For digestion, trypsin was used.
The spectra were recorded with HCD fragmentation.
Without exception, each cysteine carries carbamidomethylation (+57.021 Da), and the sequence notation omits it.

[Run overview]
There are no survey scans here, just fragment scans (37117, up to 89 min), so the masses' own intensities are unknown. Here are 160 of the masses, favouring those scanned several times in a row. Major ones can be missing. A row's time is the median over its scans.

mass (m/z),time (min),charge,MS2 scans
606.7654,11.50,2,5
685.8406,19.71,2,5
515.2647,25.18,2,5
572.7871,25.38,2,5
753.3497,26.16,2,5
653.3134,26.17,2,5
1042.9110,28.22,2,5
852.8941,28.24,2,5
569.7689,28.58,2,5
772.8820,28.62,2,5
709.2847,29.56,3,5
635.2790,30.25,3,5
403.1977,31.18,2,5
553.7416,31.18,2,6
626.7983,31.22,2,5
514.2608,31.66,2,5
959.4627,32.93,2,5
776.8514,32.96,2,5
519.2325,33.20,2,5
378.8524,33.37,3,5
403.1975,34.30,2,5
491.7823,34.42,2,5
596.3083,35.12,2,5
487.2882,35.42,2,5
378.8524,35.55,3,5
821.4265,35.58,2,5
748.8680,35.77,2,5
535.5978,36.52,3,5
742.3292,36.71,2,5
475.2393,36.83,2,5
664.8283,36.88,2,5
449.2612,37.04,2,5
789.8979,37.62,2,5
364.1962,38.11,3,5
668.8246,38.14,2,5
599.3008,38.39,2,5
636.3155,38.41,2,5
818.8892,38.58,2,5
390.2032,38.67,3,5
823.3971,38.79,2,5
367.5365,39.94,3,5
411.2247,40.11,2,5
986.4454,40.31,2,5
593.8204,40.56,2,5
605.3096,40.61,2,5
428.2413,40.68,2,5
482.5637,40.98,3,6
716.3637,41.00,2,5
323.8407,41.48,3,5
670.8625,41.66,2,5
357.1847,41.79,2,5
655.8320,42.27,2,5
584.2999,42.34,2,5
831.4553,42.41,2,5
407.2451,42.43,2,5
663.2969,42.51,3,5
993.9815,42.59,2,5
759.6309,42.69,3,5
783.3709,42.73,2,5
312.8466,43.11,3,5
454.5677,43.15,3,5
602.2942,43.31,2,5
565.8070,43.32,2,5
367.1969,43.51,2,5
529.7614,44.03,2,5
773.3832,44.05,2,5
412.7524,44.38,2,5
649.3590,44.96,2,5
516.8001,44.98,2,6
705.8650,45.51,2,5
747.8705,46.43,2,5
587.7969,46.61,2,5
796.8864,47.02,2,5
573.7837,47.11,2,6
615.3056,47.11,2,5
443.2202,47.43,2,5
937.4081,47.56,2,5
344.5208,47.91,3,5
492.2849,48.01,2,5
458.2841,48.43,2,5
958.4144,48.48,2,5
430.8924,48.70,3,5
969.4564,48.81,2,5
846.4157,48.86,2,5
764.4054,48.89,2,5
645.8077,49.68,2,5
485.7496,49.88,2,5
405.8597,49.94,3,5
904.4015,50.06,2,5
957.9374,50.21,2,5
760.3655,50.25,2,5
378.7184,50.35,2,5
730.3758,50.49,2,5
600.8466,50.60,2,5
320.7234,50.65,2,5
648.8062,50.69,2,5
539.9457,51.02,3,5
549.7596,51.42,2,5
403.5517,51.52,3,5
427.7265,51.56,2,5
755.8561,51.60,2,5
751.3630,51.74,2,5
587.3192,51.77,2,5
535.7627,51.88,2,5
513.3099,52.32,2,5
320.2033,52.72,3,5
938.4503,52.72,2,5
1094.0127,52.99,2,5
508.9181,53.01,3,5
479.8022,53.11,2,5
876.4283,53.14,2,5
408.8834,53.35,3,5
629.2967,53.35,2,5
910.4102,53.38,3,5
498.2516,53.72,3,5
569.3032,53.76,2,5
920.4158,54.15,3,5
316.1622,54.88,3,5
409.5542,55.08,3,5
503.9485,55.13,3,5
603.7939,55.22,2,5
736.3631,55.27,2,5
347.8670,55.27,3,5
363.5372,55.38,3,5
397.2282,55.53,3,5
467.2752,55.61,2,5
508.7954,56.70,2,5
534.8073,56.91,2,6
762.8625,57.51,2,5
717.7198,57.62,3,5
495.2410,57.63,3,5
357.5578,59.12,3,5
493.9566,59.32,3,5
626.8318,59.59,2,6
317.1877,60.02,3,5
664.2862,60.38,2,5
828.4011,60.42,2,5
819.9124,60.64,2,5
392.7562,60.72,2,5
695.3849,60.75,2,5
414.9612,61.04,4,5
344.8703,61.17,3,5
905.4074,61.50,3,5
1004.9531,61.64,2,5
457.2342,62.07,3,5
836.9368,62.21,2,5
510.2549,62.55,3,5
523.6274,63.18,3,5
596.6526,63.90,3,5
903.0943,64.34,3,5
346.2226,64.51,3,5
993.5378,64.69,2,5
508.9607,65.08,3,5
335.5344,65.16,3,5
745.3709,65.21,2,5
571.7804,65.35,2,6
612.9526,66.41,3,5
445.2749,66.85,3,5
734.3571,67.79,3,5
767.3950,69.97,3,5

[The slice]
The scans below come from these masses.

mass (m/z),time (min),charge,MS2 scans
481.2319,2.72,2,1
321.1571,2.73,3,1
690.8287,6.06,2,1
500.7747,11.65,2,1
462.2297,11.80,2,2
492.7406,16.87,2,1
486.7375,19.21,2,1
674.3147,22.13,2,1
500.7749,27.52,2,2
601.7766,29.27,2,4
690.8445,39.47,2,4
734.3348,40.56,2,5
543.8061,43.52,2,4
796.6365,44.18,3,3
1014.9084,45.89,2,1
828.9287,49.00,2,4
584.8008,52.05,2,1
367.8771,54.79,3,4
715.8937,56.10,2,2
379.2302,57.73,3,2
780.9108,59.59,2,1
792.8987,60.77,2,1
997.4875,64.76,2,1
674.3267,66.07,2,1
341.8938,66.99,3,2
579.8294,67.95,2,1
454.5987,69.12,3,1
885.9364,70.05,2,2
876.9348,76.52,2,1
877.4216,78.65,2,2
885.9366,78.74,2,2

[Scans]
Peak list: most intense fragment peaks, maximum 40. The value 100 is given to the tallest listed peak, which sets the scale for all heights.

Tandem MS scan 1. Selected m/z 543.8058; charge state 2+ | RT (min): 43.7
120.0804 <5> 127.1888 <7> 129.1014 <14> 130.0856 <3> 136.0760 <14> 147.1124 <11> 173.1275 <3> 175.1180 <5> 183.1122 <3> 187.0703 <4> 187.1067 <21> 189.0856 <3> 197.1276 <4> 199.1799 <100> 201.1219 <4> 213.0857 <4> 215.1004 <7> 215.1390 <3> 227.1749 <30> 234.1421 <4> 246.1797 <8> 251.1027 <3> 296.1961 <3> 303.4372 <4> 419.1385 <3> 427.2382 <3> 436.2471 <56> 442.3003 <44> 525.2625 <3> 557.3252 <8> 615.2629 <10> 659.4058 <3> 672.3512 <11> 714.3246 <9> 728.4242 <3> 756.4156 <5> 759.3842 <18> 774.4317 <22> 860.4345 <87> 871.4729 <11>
Ion assignments: 147.1124 y1, 246.1797 y2, 442.3003 y4, 557.3252 y5, 672.3512 y6, 759.3842 y7, 860.4345 y8, 227.1749 b2, 129.1014 y1-H2O, 130.0856 y1-NH3, 199.1799 a2, 189.0856 TS internal, 197.1276 PV internal, 213.0857 DP internal, 215.1390 IT internal, 296.1961 PVV internal, 419.1385 TSDD internal
Putative IDs:
1. LITSDDPVVK, 99%

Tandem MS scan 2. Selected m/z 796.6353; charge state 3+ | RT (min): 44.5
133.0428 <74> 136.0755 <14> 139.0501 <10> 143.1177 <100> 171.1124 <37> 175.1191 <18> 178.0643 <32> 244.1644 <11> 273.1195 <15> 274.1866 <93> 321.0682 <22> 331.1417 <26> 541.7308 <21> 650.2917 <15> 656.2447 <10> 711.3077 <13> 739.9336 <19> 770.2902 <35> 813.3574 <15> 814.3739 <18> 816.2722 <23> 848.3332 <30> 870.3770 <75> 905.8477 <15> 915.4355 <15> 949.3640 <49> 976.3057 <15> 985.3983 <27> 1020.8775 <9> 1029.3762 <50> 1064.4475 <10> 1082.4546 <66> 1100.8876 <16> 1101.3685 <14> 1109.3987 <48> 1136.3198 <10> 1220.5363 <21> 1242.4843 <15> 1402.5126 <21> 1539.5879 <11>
Ion assignments: 175.1191 y1, 274.1866 y2, 650.2917 y5, 813.3574 y6, 870.3770 y7, 985.3983 y8, 1082.4546 y9, 541.7308 y9^2, 1242.4843 y10, 1402.5126 y11, 1539.5879 y12, 770.2902 y12^2, 848.3332 y14^2, 905.8477 y15^2, 949.3640 y16^2, 1029.3762 y17^2, 1109.3987 y18^2, 739.9336 y18^3, 171.1124 b2, 331.1417 b3, 1064.4475 y9-H2O, 1100.8876 y18-NH3^2, 143.1177 a2, 321.0682 CC internal, 133.0428 C(cam) immonium, 136.0755 Y immonium
Putative IDs:
1. AVCCSDGVHCCPN(deam)GYTCDVR, 99%

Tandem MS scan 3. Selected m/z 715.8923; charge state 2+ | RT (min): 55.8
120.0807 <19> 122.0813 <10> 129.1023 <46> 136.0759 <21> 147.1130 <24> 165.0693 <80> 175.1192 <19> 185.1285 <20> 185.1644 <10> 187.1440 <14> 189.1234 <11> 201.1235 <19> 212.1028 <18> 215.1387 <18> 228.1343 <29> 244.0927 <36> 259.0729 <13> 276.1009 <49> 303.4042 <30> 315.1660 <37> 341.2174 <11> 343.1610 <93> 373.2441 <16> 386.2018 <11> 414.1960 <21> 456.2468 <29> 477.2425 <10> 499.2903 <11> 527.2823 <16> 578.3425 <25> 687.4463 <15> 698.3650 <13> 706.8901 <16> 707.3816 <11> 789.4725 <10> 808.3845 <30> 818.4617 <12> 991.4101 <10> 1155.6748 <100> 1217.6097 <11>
Ion assignments: 147.1130 y1, 687.4463 y6, 1155.6748 y11, 578.3425 y11^2, 276.1009 b2, 129.1023 y1-H2O, 212.1028 b2-CH4SO, 259.0729 b2-NH3, 706.8901 prec-H2O^2, 707.3816 prec-NH3^2, 315.1660 NTV internal, 341.2174 VQL internal
Putative IDs:
1. M(ox)QPGNTVVQLSLK, 90%

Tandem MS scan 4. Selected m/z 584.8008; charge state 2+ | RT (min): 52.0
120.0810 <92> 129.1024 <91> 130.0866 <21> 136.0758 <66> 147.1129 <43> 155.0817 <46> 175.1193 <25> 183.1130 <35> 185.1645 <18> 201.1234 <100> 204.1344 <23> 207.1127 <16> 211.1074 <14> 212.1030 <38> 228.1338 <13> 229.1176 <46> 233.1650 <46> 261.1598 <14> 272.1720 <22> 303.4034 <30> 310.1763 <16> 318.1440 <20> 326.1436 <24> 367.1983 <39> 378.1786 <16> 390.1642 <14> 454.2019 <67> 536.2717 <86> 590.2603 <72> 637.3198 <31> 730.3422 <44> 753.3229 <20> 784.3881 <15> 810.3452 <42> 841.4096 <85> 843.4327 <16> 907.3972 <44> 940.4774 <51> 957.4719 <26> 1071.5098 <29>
Ion assignments: 147.1129 y1, 536.2717 y4, 637.3198 y5, 784.3881 y6, 841.4096 y7, 940.4774 y8, 229.1176 b2, 129.1024 y1-H2O, 130.0866 y1-NH3, 211.1074 b2-H2O, 310.1763 b3-H2O, 367.1983 b4-H2O, 201.1234 a2, 390.1642 PYE internal, 120.0810 F immonium, 136.0758 Y immonium
Putative IDs:
1. EVVGFTPYEK, 99%

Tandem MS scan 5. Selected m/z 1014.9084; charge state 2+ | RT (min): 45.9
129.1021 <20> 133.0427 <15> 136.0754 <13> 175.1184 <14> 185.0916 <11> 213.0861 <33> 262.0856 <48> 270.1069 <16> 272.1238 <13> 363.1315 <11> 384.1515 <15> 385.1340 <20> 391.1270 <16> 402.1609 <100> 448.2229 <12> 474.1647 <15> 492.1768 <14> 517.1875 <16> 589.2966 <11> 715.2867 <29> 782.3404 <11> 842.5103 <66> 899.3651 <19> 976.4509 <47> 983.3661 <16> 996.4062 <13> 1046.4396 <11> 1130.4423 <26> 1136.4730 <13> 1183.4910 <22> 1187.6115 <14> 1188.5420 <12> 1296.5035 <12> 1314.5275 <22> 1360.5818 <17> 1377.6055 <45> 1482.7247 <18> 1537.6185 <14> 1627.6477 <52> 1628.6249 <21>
Ion assignments: 402.1609 y4, 517.1875 y5, 715.2867 y7, 899.3651 y9, 1046.4396 y10, 1183.4910 y11, 1377.6055 y13, 1537.6185 y14, 262.0856 b2, 363.1315 b3, 492.1768 b4, 983.3661 b8, 1130.4423 b9, 1314.5275 b11, 1627.6477 b14, 384.1515 y4-H2O, 385.1340 y4-NH3, 1360.5818 y13-NH3, 474.1647 b4-H2O, 1296.5035 b11-H2O, 185.0916 PS internal, 213.0861 DP internal, 270.1069 PDG internal, 391.1270 CTE internal, 133.0427 C(cam) immonium
Putative IDs:
1. TCTECPPHFPSPTDPDGN, 99%

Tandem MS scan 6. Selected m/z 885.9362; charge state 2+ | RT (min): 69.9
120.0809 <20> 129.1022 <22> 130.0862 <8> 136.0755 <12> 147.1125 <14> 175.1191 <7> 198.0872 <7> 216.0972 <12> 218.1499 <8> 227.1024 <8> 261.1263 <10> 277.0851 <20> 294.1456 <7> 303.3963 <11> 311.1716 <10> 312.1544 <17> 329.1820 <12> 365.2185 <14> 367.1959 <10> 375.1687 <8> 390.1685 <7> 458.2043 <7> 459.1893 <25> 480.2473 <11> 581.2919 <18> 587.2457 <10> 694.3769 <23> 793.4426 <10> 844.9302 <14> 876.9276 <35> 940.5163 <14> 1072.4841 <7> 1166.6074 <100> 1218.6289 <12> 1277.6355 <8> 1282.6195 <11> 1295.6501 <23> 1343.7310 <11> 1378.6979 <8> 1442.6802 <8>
Ion assignments: 147.1125 y1, 218.1499 y2, 365.2185 y3, 480.2473 y4, 581.2919 y5, 694.3769 y6, 793.4426 y7, 940.5163 y8, 1166.6074 y10, 1295.6501 y11, 1442.6802 y12, 216.0972 b2, 329.1820 b3, 129.1022 y1-H2O, 130.0862 y1-NH3, 1277.6355 y11-H2O, 198.0872 b2-H2O, 311.1716 b3-H2O, 312.1544 b3-NH3, 458.2043 b4-H2O, 459.1893 b4-NH3, 587.2457 b5-H2O, 876.9276 prec-H2O^2, 227.1024 EP internal, 261.1263 LM(ox) internal, 277.0851 M(ox)E internal, 390.1685 LM(ox)E internal, 120.0809 F immonium
Putative IDs:
1. QSLM(ox)EPEFVLTDFAK, 99%

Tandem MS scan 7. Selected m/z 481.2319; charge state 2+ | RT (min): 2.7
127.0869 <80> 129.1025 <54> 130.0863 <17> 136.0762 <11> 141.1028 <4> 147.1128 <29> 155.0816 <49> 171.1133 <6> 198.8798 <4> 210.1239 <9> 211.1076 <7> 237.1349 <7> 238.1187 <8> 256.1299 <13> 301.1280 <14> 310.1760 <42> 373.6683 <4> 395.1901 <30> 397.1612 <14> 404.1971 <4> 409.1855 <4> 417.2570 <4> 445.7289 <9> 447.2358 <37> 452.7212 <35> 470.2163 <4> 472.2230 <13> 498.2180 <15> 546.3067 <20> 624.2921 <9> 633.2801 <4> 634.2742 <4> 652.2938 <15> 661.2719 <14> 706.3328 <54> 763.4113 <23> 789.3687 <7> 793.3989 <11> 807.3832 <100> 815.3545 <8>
Ion assignments: 147.1128 y1, 310.1760 y2, 447.2358 y3, 546.3067 y4, 706.3328 y5, 807.3832 y6, 404.1971 y6^2, 452.7212 y7^2, 155.0816 b2, 256.1299 b3, 652.2938 b6, 815.3545 b7, 129.1025 y1-H2O, 130.0863 y1-NH3, 789.3687 y6-H2O, 395.1901 y6-H2O^2, 238.1187 b3-H2O, 634.2742 b6-H2O, 127.0869 a2, 624.2921 a6, 472.2230 prec-H2O^2, 237.1349 VH internal, 301.1280 HY internal, 136.0762 Y immonium
Putative IDs:
1. GPTCVHYK, 99%

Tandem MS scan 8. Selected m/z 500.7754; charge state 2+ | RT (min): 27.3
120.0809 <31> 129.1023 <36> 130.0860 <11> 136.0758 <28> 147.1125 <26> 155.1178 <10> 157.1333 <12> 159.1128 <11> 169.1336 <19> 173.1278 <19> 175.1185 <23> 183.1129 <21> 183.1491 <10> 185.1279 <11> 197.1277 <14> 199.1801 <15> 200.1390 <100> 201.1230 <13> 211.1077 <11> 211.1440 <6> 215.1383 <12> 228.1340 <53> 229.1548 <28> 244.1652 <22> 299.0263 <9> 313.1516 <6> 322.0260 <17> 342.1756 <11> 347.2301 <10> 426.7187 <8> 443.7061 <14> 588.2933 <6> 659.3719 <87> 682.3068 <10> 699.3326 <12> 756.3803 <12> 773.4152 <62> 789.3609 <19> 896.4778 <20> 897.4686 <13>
Ion assignments: 147.1125 y1, 347.2301 y3, 659.3719 y6, 773.4152 y7, 228.1340 b2, 342.1756 b3, 129.1023 y1-H2O, 130.0860 y1-NH3, 211.1077 b2-NH3, 200.1390 a2, 173.1278 SI-CO internal, 183.1129 SI-H2O internal, 201.1230 SI internal, 313.1516 PNT internal
Putative IDs:
1. NLNPNTSIK, 99%

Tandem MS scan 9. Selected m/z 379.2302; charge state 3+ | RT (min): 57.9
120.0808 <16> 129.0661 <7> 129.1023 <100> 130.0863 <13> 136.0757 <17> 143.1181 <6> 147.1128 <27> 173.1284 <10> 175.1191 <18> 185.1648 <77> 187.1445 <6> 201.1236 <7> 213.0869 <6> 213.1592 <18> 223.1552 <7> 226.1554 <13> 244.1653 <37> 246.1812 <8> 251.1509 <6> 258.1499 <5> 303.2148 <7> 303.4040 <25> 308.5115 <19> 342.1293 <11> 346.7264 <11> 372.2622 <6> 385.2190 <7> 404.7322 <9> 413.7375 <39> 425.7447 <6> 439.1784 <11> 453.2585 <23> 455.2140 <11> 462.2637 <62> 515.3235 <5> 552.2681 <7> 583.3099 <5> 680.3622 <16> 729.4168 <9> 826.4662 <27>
Ion assignments: 147.1128 y1, 244.1653 y2, 372.2622 y3, 729.4168 y6, 826.4662 y7, 413.7375 y7^2, 462.2637 y8^2, 308.5115 y8^3, 213.1592 b2, 129.1023 y1-H2O, 130.0863 y1-NH3, 226.1554 y2-H2O, 404.7322 y7-H2O^2, 453.2585 y8-H2O^2, 185.1648 a2, 213.0869 PD internal, 342.1293 PDE internal, 455.2140 PDEI internal, 552.2681 PPDEI internal, 583.3099 PDEIK internal, 680.3622 PPDEIK internal
Putative IDs:
1. LVPPDEIKPK, 99%

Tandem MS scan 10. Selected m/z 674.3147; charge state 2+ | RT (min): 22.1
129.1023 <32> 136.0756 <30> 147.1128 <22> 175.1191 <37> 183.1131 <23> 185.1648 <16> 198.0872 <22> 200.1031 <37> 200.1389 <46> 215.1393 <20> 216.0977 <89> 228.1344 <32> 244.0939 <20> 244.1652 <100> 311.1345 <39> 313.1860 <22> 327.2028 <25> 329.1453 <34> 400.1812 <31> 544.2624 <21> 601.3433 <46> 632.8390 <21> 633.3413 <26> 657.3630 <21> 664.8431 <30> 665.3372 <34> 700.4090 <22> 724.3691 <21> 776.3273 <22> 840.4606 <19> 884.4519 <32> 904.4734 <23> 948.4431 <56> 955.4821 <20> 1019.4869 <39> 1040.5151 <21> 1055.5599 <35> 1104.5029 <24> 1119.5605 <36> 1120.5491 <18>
Ion assignments: 147.1128 y1, 244.1652 y2, 657.3630 y6, 948.4431 y9, 1019.4869 y10, 329.1453 b3, 400.1812 b4, 129.1023 y1-H2O, 884.4519 y9-CH4SO, 955.4821 y10-CH4SO, 311.1345 b3-H2O, 198.0872 AGS-H2O internal, 216.0977 AGS internal
Putative IDs:
1. (ac)-ASQAGSM(ox)LGQDPK, 99%

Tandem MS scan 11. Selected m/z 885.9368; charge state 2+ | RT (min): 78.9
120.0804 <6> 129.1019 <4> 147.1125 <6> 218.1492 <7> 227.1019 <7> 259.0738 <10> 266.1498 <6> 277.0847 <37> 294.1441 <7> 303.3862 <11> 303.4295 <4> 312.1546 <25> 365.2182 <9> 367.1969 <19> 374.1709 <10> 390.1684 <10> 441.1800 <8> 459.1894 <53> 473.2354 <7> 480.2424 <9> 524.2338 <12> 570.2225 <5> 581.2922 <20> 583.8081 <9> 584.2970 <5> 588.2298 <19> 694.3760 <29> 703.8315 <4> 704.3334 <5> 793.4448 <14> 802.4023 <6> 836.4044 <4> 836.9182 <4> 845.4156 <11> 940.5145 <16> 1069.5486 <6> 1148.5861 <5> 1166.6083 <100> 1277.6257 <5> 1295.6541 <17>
The same precursor as scan 6, but 9 min later. The peaks in common include that scan's y3, y4, y5, y6, y7, y8, y10 and y11.
Ion assignments: 147.1125 y1, 218.1492 y2, 365.2182 y3, 480.2424 y4, 581.2922 y5, 694.3760 y6, 793.4448 y7, 940.5145 y8, 1069.5486 y9, 1166.6083 y10, 583.8081 y10^2, 1295.6541 y11, 129.1019 y1-H2O, 312.1546 b3-NH3, 459.1894 b4-NH3, 588.2298 b5-NH3, 227.1019 EP internal, 259.0738 M(ox)E-H2O internal, 277.0847 M(ox)E internal, 374.1709 PEF internal, 390.1684 LM(ox)E internal, 473.2354 PEFV internal, 120.0804 F immonium
Putative IDs:
1. QSLM(ox)EPEFVLTDFAK, 99%

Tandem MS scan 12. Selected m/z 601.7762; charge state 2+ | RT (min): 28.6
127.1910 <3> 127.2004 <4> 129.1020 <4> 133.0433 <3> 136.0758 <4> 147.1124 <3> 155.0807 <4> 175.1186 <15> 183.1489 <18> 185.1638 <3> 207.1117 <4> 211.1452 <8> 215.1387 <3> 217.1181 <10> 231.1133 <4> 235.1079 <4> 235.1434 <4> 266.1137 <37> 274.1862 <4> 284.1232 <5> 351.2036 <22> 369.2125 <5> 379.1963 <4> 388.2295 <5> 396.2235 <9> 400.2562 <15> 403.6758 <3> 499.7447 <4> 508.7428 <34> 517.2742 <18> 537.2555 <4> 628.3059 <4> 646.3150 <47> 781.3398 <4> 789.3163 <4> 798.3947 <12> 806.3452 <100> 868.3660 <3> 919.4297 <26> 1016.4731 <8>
Ion assignments: 175.1186 y1, 274.1862 y2, 388.2295 y3, 517.2742 y4, 646.3150 y5, 806.3452 y6, 403.6758 y6^2, 919.4297 y7, 1016.4731 y8, 508.7428 y8^2, 537.2555 y9^2, 284.1232 b3, 628.3059 y5-H2O, 789.3163 y6-NH3, 266.1137 b3-H2O, 379.1963 b4-H2O, 155.0807 GP internal, 183.1489 PL-CO internal, 211.1452 PL internal, 133.0433 C(cam) immonium
Putative IDs:
1. EGPLCEENVR, 99%

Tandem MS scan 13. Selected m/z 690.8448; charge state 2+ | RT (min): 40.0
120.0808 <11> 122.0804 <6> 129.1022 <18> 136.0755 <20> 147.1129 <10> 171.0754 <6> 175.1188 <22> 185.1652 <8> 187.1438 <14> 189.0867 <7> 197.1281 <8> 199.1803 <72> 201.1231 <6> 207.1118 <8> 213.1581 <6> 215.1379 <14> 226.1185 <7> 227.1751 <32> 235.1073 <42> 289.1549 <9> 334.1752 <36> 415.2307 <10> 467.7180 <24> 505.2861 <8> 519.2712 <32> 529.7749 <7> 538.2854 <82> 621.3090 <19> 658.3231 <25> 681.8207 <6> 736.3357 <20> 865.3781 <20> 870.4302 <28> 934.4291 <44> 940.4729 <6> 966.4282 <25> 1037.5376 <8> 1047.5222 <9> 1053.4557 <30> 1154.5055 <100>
Ion assignments: 147.1129 y1, 934.4291 y8, 467.7180 y8^2, 1047.5222 y9, 235.1073 b2, 334.1752 b3, 129.1022 y1-H2O, 870.4302 y8-CH4SO, 207.1118 a2, 136.0755 Y immonium
Putative IDs:
1. YAVLPM(ox)AQSQEK, 75%

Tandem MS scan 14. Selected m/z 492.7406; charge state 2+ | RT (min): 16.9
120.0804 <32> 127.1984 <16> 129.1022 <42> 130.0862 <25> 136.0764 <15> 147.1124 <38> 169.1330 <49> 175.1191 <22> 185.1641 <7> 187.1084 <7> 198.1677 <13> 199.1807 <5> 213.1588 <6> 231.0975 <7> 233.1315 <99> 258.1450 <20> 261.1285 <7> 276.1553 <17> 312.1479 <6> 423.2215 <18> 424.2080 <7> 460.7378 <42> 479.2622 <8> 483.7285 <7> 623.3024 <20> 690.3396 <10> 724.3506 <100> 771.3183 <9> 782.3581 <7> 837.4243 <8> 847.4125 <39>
Ion assignments: 147.1124 y1, 276.1553 y2, 423.2215 y3, 623.3024 y5, 724.3506 y6, 261.1285 b2, 129.1022 y1-H2O, 130.0862 y1-NH3, 258.1450 y2-H2O, 233.1315 a2, 460.7378 prec-CH4SO^2, 483.7285 prec-H2O^2, 231.0975 TE internal, 120.0804 F immonium
Putative IDs:
1. M(ox)ITEAFEK, 99%

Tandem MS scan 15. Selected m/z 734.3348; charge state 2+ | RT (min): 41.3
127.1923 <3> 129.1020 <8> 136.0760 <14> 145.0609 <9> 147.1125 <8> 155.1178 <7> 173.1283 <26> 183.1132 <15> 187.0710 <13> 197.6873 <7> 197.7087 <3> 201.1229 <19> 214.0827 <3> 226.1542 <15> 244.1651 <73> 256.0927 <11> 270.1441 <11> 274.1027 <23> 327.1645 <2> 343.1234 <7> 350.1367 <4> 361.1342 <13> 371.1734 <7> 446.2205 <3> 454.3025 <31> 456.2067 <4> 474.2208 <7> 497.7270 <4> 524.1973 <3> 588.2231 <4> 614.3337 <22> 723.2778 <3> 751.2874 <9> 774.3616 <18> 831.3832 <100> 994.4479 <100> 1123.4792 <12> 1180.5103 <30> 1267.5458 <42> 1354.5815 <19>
Ion assignments: 147.1125 y1, 244.1651 y2, 454.3025 y4, 614.3337 y5, 774.3616 y6, 831.3832 y7, 994.4479 y8, 497.7270 y8^2, 1123.4792 y9, 1180.5103 y10, 1267.5458 y11, 1354.5815 y12, 201.1229 b2, 474.2208 b5, 129.1020 y1-H2O, 226.1542 y2-H2O, 183.1132 b2-H2O, 270.1441 b3-H2O, 327.1645 b4-H2O, 456.2067 b5-H2O, 173.1283 a2, 446.2205 a5, 145.0609 SG internal, 187.0710 GE internal, 256.0927 SGE-H2O internal, 274.1027 SGE internal, 350.1367 GEY internal, 361.1342 SSGE internal, 371.1734 CPL internal, 136.0760 Y immonium
Putative IDs:
1. LSSGEYGCCPLPK, 99%

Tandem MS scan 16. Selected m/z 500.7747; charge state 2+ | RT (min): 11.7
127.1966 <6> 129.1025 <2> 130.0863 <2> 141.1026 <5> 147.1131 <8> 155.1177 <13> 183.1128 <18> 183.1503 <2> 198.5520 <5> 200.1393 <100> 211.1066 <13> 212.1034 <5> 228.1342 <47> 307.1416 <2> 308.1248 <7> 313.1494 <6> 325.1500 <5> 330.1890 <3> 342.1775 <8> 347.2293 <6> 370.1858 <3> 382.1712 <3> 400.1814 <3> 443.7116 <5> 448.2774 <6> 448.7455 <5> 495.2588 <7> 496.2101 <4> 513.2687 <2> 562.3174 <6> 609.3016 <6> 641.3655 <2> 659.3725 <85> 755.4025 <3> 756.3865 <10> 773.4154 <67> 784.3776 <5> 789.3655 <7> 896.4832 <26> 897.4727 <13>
The same precursor as scan 8, but 16 min earlier. Recurring here: that scan's b2, b3, y1, y3, y6 and y7.
Ion assignments: 147.1131 y1, 347.2293 y3, 448.2774 y4, 562.3174 y5, 659.3725 y6, 330.1890 y6^2, 773.4154 y7, 228.1342 b2, 342.1775 b3, 129.1025 y1-H2O, 130.0863 y1-NH3, 641.3655 y6-H2O, 755.4025 y7-H2O, 756.3865 y7-NH3, 211.1066 b2-NH3, 325.1500 b3-NH3, 200.1393 a2, 212.1034 NP internal, 313.1494 PNT internal, 400.1814 PNTS internal, 513.2687 PNTSI internal
Putative IDs:
1. NLNPNTSIK, 99%

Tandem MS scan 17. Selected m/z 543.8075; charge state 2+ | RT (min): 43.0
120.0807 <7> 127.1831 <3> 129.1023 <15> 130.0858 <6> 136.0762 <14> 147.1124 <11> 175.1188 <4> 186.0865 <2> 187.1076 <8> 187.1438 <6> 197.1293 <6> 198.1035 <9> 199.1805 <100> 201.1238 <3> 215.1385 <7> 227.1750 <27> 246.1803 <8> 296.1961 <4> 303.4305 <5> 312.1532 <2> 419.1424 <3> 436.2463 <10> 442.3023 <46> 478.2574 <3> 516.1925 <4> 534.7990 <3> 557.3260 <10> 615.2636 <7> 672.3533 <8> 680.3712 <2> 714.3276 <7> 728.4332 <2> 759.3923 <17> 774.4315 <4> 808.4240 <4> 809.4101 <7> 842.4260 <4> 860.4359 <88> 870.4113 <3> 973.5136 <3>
Same precursor as scan 1. Shared peaks include that scan's b2, y1, y2, y4, y5, y6, y7 and y8.
Ion assignments: 147.1124 y1, 246.1803 y2, 442.3023 y4, 557.3260 y5, 672.3533 y6, 759.3923 y7, 860.4359 y8, 973.5136 y9, 227.1750 b2, 129.1023 y1-H2O, 130.0858 y1-NH3, 842.4260 y8-H2O, 478.2574 y9-H2O^2, 199.1805 a2, 534.7990 prec-H2O^2, 187.1438 IT-CO internal, 197.1293 PV internal, 215.1385 IT internal, 296.1961 PVV internal, 312.1532 DPV internal, 419.1424 TSDD internal
Putative IDs:
1. LITSDDPVVK, 99%

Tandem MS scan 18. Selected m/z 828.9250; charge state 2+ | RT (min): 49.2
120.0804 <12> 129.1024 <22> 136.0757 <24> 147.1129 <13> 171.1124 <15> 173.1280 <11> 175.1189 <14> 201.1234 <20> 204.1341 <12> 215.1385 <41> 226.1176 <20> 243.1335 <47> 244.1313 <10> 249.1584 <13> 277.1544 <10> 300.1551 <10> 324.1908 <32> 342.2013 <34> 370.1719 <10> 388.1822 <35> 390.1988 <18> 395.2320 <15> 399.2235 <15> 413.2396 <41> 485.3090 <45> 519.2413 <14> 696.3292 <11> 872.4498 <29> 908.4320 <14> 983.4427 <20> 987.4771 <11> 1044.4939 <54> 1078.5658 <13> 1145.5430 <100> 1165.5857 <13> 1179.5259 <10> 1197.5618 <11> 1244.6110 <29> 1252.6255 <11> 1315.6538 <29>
Ion assignments: 147.1129 y1, 485.3090 y5, 872.4498 y9, 987.4771 y10, 1044.4939 y11, 1145.5430 y12, 1244.6110 y13, 1315.6538 y14, 243.1335 b2, 342.2013 b3, 413.2396 b4, 129.1024 y1-H2O, 324.1908 b3-H2O, 395.2320 b4-H2O, 215.1385 a2, 171.1124 VA internal, 173.1280 VT-CO internal, 201.1234 VT internal, 226.1176 GPA internal
Putative IDs:
1. EIVAVTGDGTNDGPALK, 99%

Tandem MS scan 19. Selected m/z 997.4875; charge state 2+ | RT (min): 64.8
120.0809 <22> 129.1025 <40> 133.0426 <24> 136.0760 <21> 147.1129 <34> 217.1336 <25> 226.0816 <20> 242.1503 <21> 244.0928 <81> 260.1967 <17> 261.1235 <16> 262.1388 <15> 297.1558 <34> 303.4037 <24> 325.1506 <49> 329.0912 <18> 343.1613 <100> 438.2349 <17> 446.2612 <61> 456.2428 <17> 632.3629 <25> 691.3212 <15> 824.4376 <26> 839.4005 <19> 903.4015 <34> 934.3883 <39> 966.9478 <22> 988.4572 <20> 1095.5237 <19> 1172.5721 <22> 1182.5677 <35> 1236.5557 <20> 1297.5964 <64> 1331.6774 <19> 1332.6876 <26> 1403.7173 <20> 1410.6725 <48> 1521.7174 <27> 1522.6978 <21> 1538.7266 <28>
Ion assignments: 147.1129 y1, 262.1388 y2, 446.2612 y4, 632.3629 y6, 1095.5237 y10, 1182.5677 y11, 1297.5964 y12, 1410.6725 y13, 1538.7266 y14, 244.0928 b2, 343.1613 b3, 456.2428 b4, 129.1025 y1-H2O, 1521.7174 y14-NH3, 226.0816 b2-H2O, 325.1506 b3-H2O, 438.2349 b4-H2O, 242.1503 IQ internal, 120.0809 F immonium
Putative IDs:
1. ENVIQLDSSNFDSVALDK, 99%

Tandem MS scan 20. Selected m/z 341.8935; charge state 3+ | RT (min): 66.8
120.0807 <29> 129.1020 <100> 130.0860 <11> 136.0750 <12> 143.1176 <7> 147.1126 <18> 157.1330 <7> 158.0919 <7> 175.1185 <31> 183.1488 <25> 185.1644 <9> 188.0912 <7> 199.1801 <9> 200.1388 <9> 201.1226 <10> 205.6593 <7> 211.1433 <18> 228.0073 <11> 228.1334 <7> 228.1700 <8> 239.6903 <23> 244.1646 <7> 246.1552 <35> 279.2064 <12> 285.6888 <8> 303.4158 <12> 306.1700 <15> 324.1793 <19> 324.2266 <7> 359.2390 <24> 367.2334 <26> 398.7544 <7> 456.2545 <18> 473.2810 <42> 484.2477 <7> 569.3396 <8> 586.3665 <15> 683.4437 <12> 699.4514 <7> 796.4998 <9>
Ion assignments: 175.1185 y1, 246.1552 y2, 359.2390 y3, 473.2810 y4, 586.3665 y5, 699.4514 y6, 796.4998 y7, 398.7544 y7^2, 228.1700 b2, 158.0919 y1-NH3, 456.2545 y4-NH3, 569.3396 y5-NH3, 211.1433 b2-NH3, 324.2266 PLL internal
Putative IDs:
1. VKPLLNIAR, 99%

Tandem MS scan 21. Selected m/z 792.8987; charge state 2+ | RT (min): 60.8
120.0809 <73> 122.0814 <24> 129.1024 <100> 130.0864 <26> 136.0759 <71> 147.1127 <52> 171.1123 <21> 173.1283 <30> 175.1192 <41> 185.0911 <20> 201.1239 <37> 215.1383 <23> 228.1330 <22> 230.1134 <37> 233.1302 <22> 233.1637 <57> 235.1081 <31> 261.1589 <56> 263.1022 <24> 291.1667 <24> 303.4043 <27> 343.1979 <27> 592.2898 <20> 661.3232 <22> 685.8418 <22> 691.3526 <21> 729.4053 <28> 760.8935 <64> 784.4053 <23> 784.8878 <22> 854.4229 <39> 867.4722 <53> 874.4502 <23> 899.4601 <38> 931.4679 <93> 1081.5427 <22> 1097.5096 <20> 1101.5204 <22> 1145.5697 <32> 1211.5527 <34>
Ion assignments: 147.1127 y1, 291.1667 y3, 592.2898 y6, 854.4229 y8, 1097.5096 y10, 1211.5527 y11, 261.1589 b2, 129.1024 y1-H2O, 130.0864 y1-NH3, 233.1637 a2, 120.0809 F immonium, 136.0759 Y immonium
Putative IDs:
1. LFINNEYVDSVSGK, 99%

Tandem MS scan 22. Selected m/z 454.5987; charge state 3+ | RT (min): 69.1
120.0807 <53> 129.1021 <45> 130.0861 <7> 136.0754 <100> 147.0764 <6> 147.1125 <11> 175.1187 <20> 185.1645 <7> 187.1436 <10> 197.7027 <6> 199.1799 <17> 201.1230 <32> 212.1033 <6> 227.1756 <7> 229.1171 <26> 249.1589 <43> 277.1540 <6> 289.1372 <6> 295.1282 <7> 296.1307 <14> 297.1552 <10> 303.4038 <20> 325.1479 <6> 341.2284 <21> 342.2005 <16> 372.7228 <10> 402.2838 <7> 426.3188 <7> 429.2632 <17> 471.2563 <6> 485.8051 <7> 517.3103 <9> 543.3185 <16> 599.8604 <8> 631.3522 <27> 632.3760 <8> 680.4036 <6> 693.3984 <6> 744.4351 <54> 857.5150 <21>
Ion assignments: 175.1187 y1, 402.2838 y3, 517.3103 y4, 631.3522 y5, 744.4351 y6, 372.7228 y6^2, 857.5150 y7, 429.2632 y7^2, 485.8051 y8^2, 543.3185 y9^2, 599.8604 y10^2, 277.1540 b2, 249.1589 a2, 199.1799 LI-CO internal, 201.1230 LD-CO internal, 227.1756 LI internal, 229.1171 LD internal, 342.2005 LDL internal, 471.2563 LNDK internal, 136.0754 Y immonium
Putative IDs:
1. YLDLILNDKVR, 99%

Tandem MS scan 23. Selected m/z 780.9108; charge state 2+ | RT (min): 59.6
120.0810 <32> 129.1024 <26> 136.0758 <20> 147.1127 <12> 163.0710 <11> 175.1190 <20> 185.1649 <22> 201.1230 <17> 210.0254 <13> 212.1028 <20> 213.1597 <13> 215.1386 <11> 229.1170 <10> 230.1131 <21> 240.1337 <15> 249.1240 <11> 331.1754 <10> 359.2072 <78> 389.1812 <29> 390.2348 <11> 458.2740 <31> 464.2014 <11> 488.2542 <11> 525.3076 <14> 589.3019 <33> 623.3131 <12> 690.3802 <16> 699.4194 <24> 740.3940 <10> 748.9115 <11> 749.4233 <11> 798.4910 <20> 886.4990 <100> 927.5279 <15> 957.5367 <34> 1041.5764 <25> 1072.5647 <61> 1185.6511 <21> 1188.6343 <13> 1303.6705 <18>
Ion assignments: 175.1190 y1, 359.2072 y3, 458.2740 y4, 699.4194 y6, 798.4910 y7, 927.5279 y8, 1041.5764 y9, 1188.6343 y10, 1303.6705 y11, 240.1337 b3-H2O, 120.0810 F immonium
Putative IDs:
1. GTVDFNEVQIVPSR, 90%
Likely also present: GATFLDAPVSGGVTAAK/2 at m/z 781.42, with 147.1127 y1, 230.1131 b3, 390.2348 y4, 690.3802 y8, 886.4990 y10, 957.5367 y11, 1072.5647 y12, 1185.6511 y13

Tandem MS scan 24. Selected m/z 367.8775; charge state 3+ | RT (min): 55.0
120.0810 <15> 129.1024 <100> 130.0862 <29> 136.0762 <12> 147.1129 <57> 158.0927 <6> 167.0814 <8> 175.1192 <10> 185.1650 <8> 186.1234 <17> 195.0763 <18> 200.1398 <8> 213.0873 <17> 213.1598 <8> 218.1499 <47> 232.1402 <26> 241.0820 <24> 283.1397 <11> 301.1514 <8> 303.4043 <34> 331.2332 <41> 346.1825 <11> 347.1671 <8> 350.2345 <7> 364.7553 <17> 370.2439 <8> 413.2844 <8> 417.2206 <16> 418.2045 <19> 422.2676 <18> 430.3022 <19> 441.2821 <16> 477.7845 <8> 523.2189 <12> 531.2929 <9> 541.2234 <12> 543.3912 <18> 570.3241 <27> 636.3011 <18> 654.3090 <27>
Ion assignments: 147.1129 y1, 218.1499 y2, 331.2332 y3, 430.3022 y4, 543.3912 y5, 364.7553 y7^2, 422.2676 y8^2, 129.1024 y1-H2O, 130.0862 y1-NH3, 200.1398 y2-H2O, 477.7845 y9-H2O^2, 241.0820 b2-H2O, 541.2234 b5-H2O, 654.3090 b6-H2O, 185.1650 LV-CO internal, 186.1234 GK internal, 213.1598 LV internal, 301.1514 DGK internal
Putative IDs:
1. EEDGKLVLAK, 99%

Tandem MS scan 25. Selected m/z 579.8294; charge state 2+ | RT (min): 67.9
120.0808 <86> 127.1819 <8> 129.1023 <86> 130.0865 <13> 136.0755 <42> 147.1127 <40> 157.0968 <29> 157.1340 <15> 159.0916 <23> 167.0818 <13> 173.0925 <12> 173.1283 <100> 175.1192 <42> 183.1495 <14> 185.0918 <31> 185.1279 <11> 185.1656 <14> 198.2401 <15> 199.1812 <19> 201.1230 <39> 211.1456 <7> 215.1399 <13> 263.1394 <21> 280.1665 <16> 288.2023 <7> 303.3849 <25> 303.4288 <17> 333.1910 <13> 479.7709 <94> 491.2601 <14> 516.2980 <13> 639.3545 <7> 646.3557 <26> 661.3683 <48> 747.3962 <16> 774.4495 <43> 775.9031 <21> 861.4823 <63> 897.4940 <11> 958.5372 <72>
Ion assignments: 147.1127 y1, 333.1910 y2, 491.2601 y4, 661.3683 y6, 774.4495 y7, 861.4823 y8, 958.5372 y9, 479.7709 y9^2, 201.1230 b2, 129.1023 y1-H2O, 130.0865 y1-NH3, 280.1665 b3-H2O, 173.1283 a2, 157.0968 PS-CO internal, 167.0818 PS-H2O internal, 183.1495 IP-CO internal, 185.0918 PS internal, 211.1456 IP internal, 159.0916 W immonium
Putative IDs:
1. SIPSLGLGTWK, 99%

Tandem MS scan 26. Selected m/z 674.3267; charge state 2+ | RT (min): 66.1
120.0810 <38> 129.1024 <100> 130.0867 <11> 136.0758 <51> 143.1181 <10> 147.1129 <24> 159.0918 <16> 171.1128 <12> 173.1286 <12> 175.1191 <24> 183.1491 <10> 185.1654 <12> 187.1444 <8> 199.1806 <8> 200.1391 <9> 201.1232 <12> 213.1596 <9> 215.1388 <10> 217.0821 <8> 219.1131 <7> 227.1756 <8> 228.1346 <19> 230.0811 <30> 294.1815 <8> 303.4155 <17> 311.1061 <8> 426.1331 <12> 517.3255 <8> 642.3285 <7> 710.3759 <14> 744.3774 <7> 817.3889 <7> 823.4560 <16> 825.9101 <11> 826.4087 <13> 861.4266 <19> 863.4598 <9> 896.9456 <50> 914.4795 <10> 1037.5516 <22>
Ion assignments: 147.1129 y1, 294.1815 y2, 710.3759 y6, 823.4560 y7, 1037.5516 y9, 311.1061 b2, 426.1331 b3, 129.1024 y1-H2O, 130.0867 y1-NH3, 642.3285 prec-CH4SO^2, 120.0810 F immonium, 136.0758 Y immonium
Putative IDs:
1. YM(ox)DVITDSLFK, 90%

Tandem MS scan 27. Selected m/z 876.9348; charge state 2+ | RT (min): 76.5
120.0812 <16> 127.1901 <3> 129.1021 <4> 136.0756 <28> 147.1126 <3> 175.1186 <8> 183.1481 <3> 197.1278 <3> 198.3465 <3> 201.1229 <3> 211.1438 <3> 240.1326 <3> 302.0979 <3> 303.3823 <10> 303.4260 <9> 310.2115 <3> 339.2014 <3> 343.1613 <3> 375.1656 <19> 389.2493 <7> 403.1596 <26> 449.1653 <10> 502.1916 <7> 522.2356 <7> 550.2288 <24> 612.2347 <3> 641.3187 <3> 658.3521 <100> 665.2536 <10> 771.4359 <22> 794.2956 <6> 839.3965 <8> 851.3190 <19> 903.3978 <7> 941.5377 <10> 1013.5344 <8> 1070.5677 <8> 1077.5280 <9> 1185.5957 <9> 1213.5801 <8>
Ion assignments: 175.1186 y1, 389.2493 y3, 658.3521 y6, 771.4359 y7, 941.5377 y9, 1070.5677 y10, 1185.5957 y11, 641.3187 y6-NH3, 403.1596 b4-NH3, 550.2288 b5-NH3, 665.2536 b6-NH3, 794.2956 b7-NH3, 851.3190 b8-NH3, 183.1481 IP-CO internal, 211.1438 IP internal, 302.0979 DEG internal, 449.1653 FDEG internal, 120.0812 F immonium, 136.0756 Y immonium
Putative IDs:
1. QAGYFDEGLIPGDLTR at M+1, 90%

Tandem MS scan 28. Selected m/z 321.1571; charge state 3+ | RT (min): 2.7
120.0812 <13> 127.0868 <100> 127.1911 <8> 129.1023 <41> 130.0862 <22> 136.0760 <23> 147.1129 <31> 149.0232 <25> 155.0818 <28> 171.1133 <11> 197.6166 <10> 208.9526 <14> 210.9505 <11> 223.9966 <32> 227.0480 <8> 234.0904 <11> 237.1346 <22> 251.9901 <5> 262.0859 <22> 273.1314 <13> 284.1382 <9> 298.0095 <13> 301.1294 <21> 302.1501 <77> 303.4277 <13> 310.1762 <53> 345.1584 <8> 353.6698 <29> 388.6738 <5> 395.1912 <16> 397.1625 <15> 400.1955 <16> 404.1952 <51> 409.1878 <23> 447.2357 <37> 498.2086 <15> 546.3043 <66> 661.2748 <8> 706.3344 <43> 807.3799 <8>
The same neutral mass as scan 7, at another charge and at about the same time. Shared peaks include scan 7's b2, y1, y2, y3, y4, y5, y6 and y6^2.
Ion assignments: 147.1129 y1, 310.1762 y2, 447.2357 y3, 546.3043 y4, 706.3344 y5, 353.6698 y5^2, 807.3799 y6, 404.1952 y6^2, 302.1501 y7^3, 155.0818 b2, 129.1023 y1-H2O, 130.0862 y1-NH3, 345.1584 y5-NH3^2, 395.1912 y6-H2O^2, 127.0868 a2, 234.0904 TC-CO internal, 237.1346 VH internal, 262.0859 TC internal, 301.1294 HY internal, 397.1625 CVH internal, 400.1955 VHY internal, 136.0760 Y immonium
Putative IDs:
1. GPTCVHYK, 99%

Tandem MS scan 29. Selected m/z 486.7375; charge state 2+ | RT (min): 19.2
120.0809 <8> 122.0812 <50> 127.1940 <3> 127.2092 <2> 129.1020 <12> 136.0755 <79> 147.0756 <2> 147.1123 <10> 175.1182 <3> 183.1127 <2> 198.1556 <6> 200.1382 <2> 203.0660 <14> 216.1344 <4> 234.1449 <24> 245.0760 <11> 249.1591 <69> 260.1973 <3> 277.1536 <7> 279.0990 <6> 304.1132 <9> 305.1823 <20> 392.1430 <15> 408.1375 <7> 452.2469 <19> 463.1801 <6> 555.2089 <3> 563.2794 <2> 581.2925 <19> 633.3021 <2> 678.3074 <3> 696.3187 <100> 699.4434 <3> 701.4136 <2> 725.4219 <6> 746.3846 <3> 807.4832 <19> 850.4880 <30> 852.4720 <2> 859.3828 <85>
Ion assignments: 147.1123 y1, 234.1449 y2, 305.1823 y3, 452.2469 y4, 581.2925 y5, 696.3187 y6, 859.3828 y7, 277.1536 b2, 129.1020 y1-H2O, 216.1344 y2-H2O, 563.2794 y5-H2O, 678.3074 y6-H2O, 249.1591 a2, 245.0760 DE internal, 279.0990 YD internal, 392.1430 DEF internal, 408.1375 YDE internal, 463.1801 DEFA internal, 555.2089 YDEF internal, 120.0809 F immonium, 136.0755 Y immonium
Putative IDs:
1. IYDEFASK, 99%

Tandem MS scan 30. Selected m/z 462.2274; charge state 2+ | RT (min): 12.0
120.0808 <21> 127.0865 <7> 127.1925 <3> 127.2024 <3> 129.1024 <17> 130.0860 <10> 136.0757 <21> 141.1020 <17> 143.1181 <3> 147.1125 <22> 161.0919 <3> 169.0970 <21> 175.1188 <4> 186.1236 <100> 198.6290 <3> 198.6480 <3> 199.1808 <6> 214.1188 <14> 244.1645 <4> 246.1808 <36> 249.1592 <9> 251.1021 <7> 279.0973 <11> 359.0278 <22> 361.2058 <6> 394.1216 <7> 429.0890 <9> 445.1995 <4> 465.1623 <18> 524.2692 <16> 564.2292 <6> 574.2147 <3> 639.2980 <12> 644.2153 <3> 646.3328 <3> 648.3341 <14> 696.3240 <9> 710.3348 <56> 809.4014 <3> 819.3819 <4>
Ion assignments: 147.1125 y1, 246.1808 y2, 361.2058 y3, 524.2692 y4, 639.2980 y5, 710.3348 y6, 809.4014 y7, 214.1188 b2, 129.1024 y1-H2O, 130.0860 y1-NH3, 186.1236 a2, 251.1021 DY-CO internal, 279.0973 DY internal, 394.1216 DYD internal, 465.1623 ADYD internal, 136.0757 Y immonium
Putative IDs:
1. NVADYDVK, 99%

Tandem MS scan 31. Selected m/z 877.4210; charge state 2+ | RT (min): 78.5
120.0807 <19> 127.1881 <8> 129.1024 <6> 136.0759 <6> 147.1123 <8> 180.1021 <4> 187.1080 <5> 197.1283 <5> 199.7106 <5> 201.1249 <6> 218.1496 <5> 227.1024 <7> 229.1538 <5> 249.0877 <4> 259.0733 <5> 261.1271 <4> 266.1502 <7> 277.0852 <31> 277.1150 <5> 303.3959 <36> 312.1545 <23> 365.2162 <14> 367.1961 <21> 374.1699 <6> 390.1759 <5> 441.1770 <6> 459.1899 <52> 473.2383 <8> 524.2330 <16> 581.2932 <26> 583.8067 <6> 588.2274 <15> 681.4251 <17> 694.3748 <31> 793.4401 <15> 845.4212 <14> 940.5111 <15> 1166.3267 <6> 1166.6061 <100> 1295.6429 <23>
Relative to scan 6, this peptide measures about 17.03 Da lighter. The peaks in common include scan 6's y2, y3, y5, y6, y7, y8, y10 and y11. Shifted by that mass: scan 6's b3 to 312.1545.
Ion assignments: 147.1123 y1, 218.1496 y2, 365.2162 y3, 581.2932 y5, 694.3748 y6, 793.4401 y7, 940.5111 y8, 1166.6061 y10, 583.8067 y10^2, 1295.6429 y11, 312.1545 b3, 459.1899 b4, 588.2274 b5, 129.1024 y1-H2O, 201.1249 y2-NH3, 441.1770 b4-H2O, 524.2330 b5-CH4SO, 845.4212 prec-CH4SO^2, 227.1024 EP internal, 249.0877 M(ox)E-CO internal, 259.0733 M(ox)E-H2O internal, 261.1271 LM(ox) internal, 277.0852 M(ox)E internal, 277.1150 EF internal, 374.1699 PEF internal, 473.2383 PEFV internal, 120.0807 F immonium
Putative IDs:
1. (pyro)-QSLM(ox)EPEFVLTDFAK, 99%

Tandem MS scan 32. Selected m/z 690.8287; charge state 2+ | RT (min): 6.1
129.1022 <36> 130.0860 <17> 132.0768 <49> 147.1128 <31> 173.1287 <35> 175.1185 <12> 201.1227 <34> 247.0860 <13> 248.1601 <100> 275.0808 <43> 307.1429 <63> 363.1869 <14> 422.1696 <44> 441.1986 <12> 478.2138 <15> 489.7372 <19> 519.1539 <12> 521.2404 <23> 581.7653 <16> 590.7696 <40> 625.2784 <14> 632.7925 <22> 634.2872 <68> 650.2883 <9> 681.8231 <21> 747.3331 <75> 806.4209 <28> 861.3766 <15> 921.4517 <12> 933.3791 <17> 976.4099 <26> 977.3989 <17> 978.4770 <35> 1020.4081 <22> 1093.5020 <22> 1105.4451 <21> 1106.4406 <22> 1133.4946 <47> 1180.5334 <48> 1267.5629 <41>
Ion assignments: 147.1128 y1, 478.2138 y4, 806.4209 y7, 921.4517 y8, 978.4770 y9, 489.7372 y9^2, 1093.5020 y10, 1180.5334 y11, 590.7696 y11^2, 1267.5629 y12, 634.2872 y12^2, 201.1227 b2, 129.1022 y1-H2O, 130.0860 y1-NH3, 581.7653 y11-H2O^2, 625.2784 y12-H2O^2, 173.1287 a2, 681.8231 prec-H2O^2
Putative IDs:
1. ISSDGDSLKEDSK, 95%

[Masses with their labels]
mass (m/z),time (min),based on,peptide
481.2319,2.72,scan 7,GPTCVHYK
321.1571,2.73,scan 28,GPTCVHYK
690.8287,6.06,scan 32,ISSDGDSLKEDSK
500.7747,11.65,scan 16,NLNPNTSIK
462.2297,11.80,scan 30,NVADYDVK
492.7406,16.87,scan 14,M(ox)ITEAFEK
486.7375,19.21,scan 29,IYDEFASK
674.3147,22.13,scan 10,(ac)-ASQAGSM(ox)LGQDPK
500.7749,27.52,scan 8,NLNPNTSIK
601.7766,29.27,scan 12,EGPLCEENVR
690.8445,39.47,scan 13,YAVLPM(ox)AQSQEK (uncertain)
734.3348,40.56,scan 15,LSSGEYGCCPLPK
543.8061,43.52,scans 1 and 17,LITSDDPVVK
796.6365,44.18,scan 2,AVCCSDGVHCCPN(deam)GYTCDVR
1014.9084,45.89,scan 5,TCTECPPHFPSPTDPDGN
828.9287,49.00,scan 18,EIVAVTGDGTNDGPALK
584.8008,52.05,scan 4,EVVGFTPYEK
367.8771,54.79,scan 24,EEDGKLVLAK
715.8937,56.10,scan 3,M(ox)QPGNTVVQLSLK
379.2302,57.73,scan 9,LVPPDEIKPK
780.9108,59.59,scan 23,GTVDFNEVQIVPSR
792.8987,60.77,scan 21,LFINNEYVDSVSGK
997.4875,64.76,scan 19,ENVIQLDSSNFDSVALDK
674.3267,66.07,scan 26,YM(ox)DVITDSLFK
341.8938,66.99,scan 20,VKPLLNIAR
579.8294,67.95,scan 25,SIPSLGLGTWK
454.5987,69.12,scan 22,YLDLILNDKVR
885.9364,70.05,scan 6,QSLM(ox)EPEFVLTDFAK
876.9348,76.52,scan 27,QAGYFDEGLIPGDLTR at M+1
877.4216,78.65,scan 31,(pyro)-QSLM(ox)EPEFVLTDFAK
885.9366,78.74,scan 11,QSLM(ox)EPEFVLTDFAK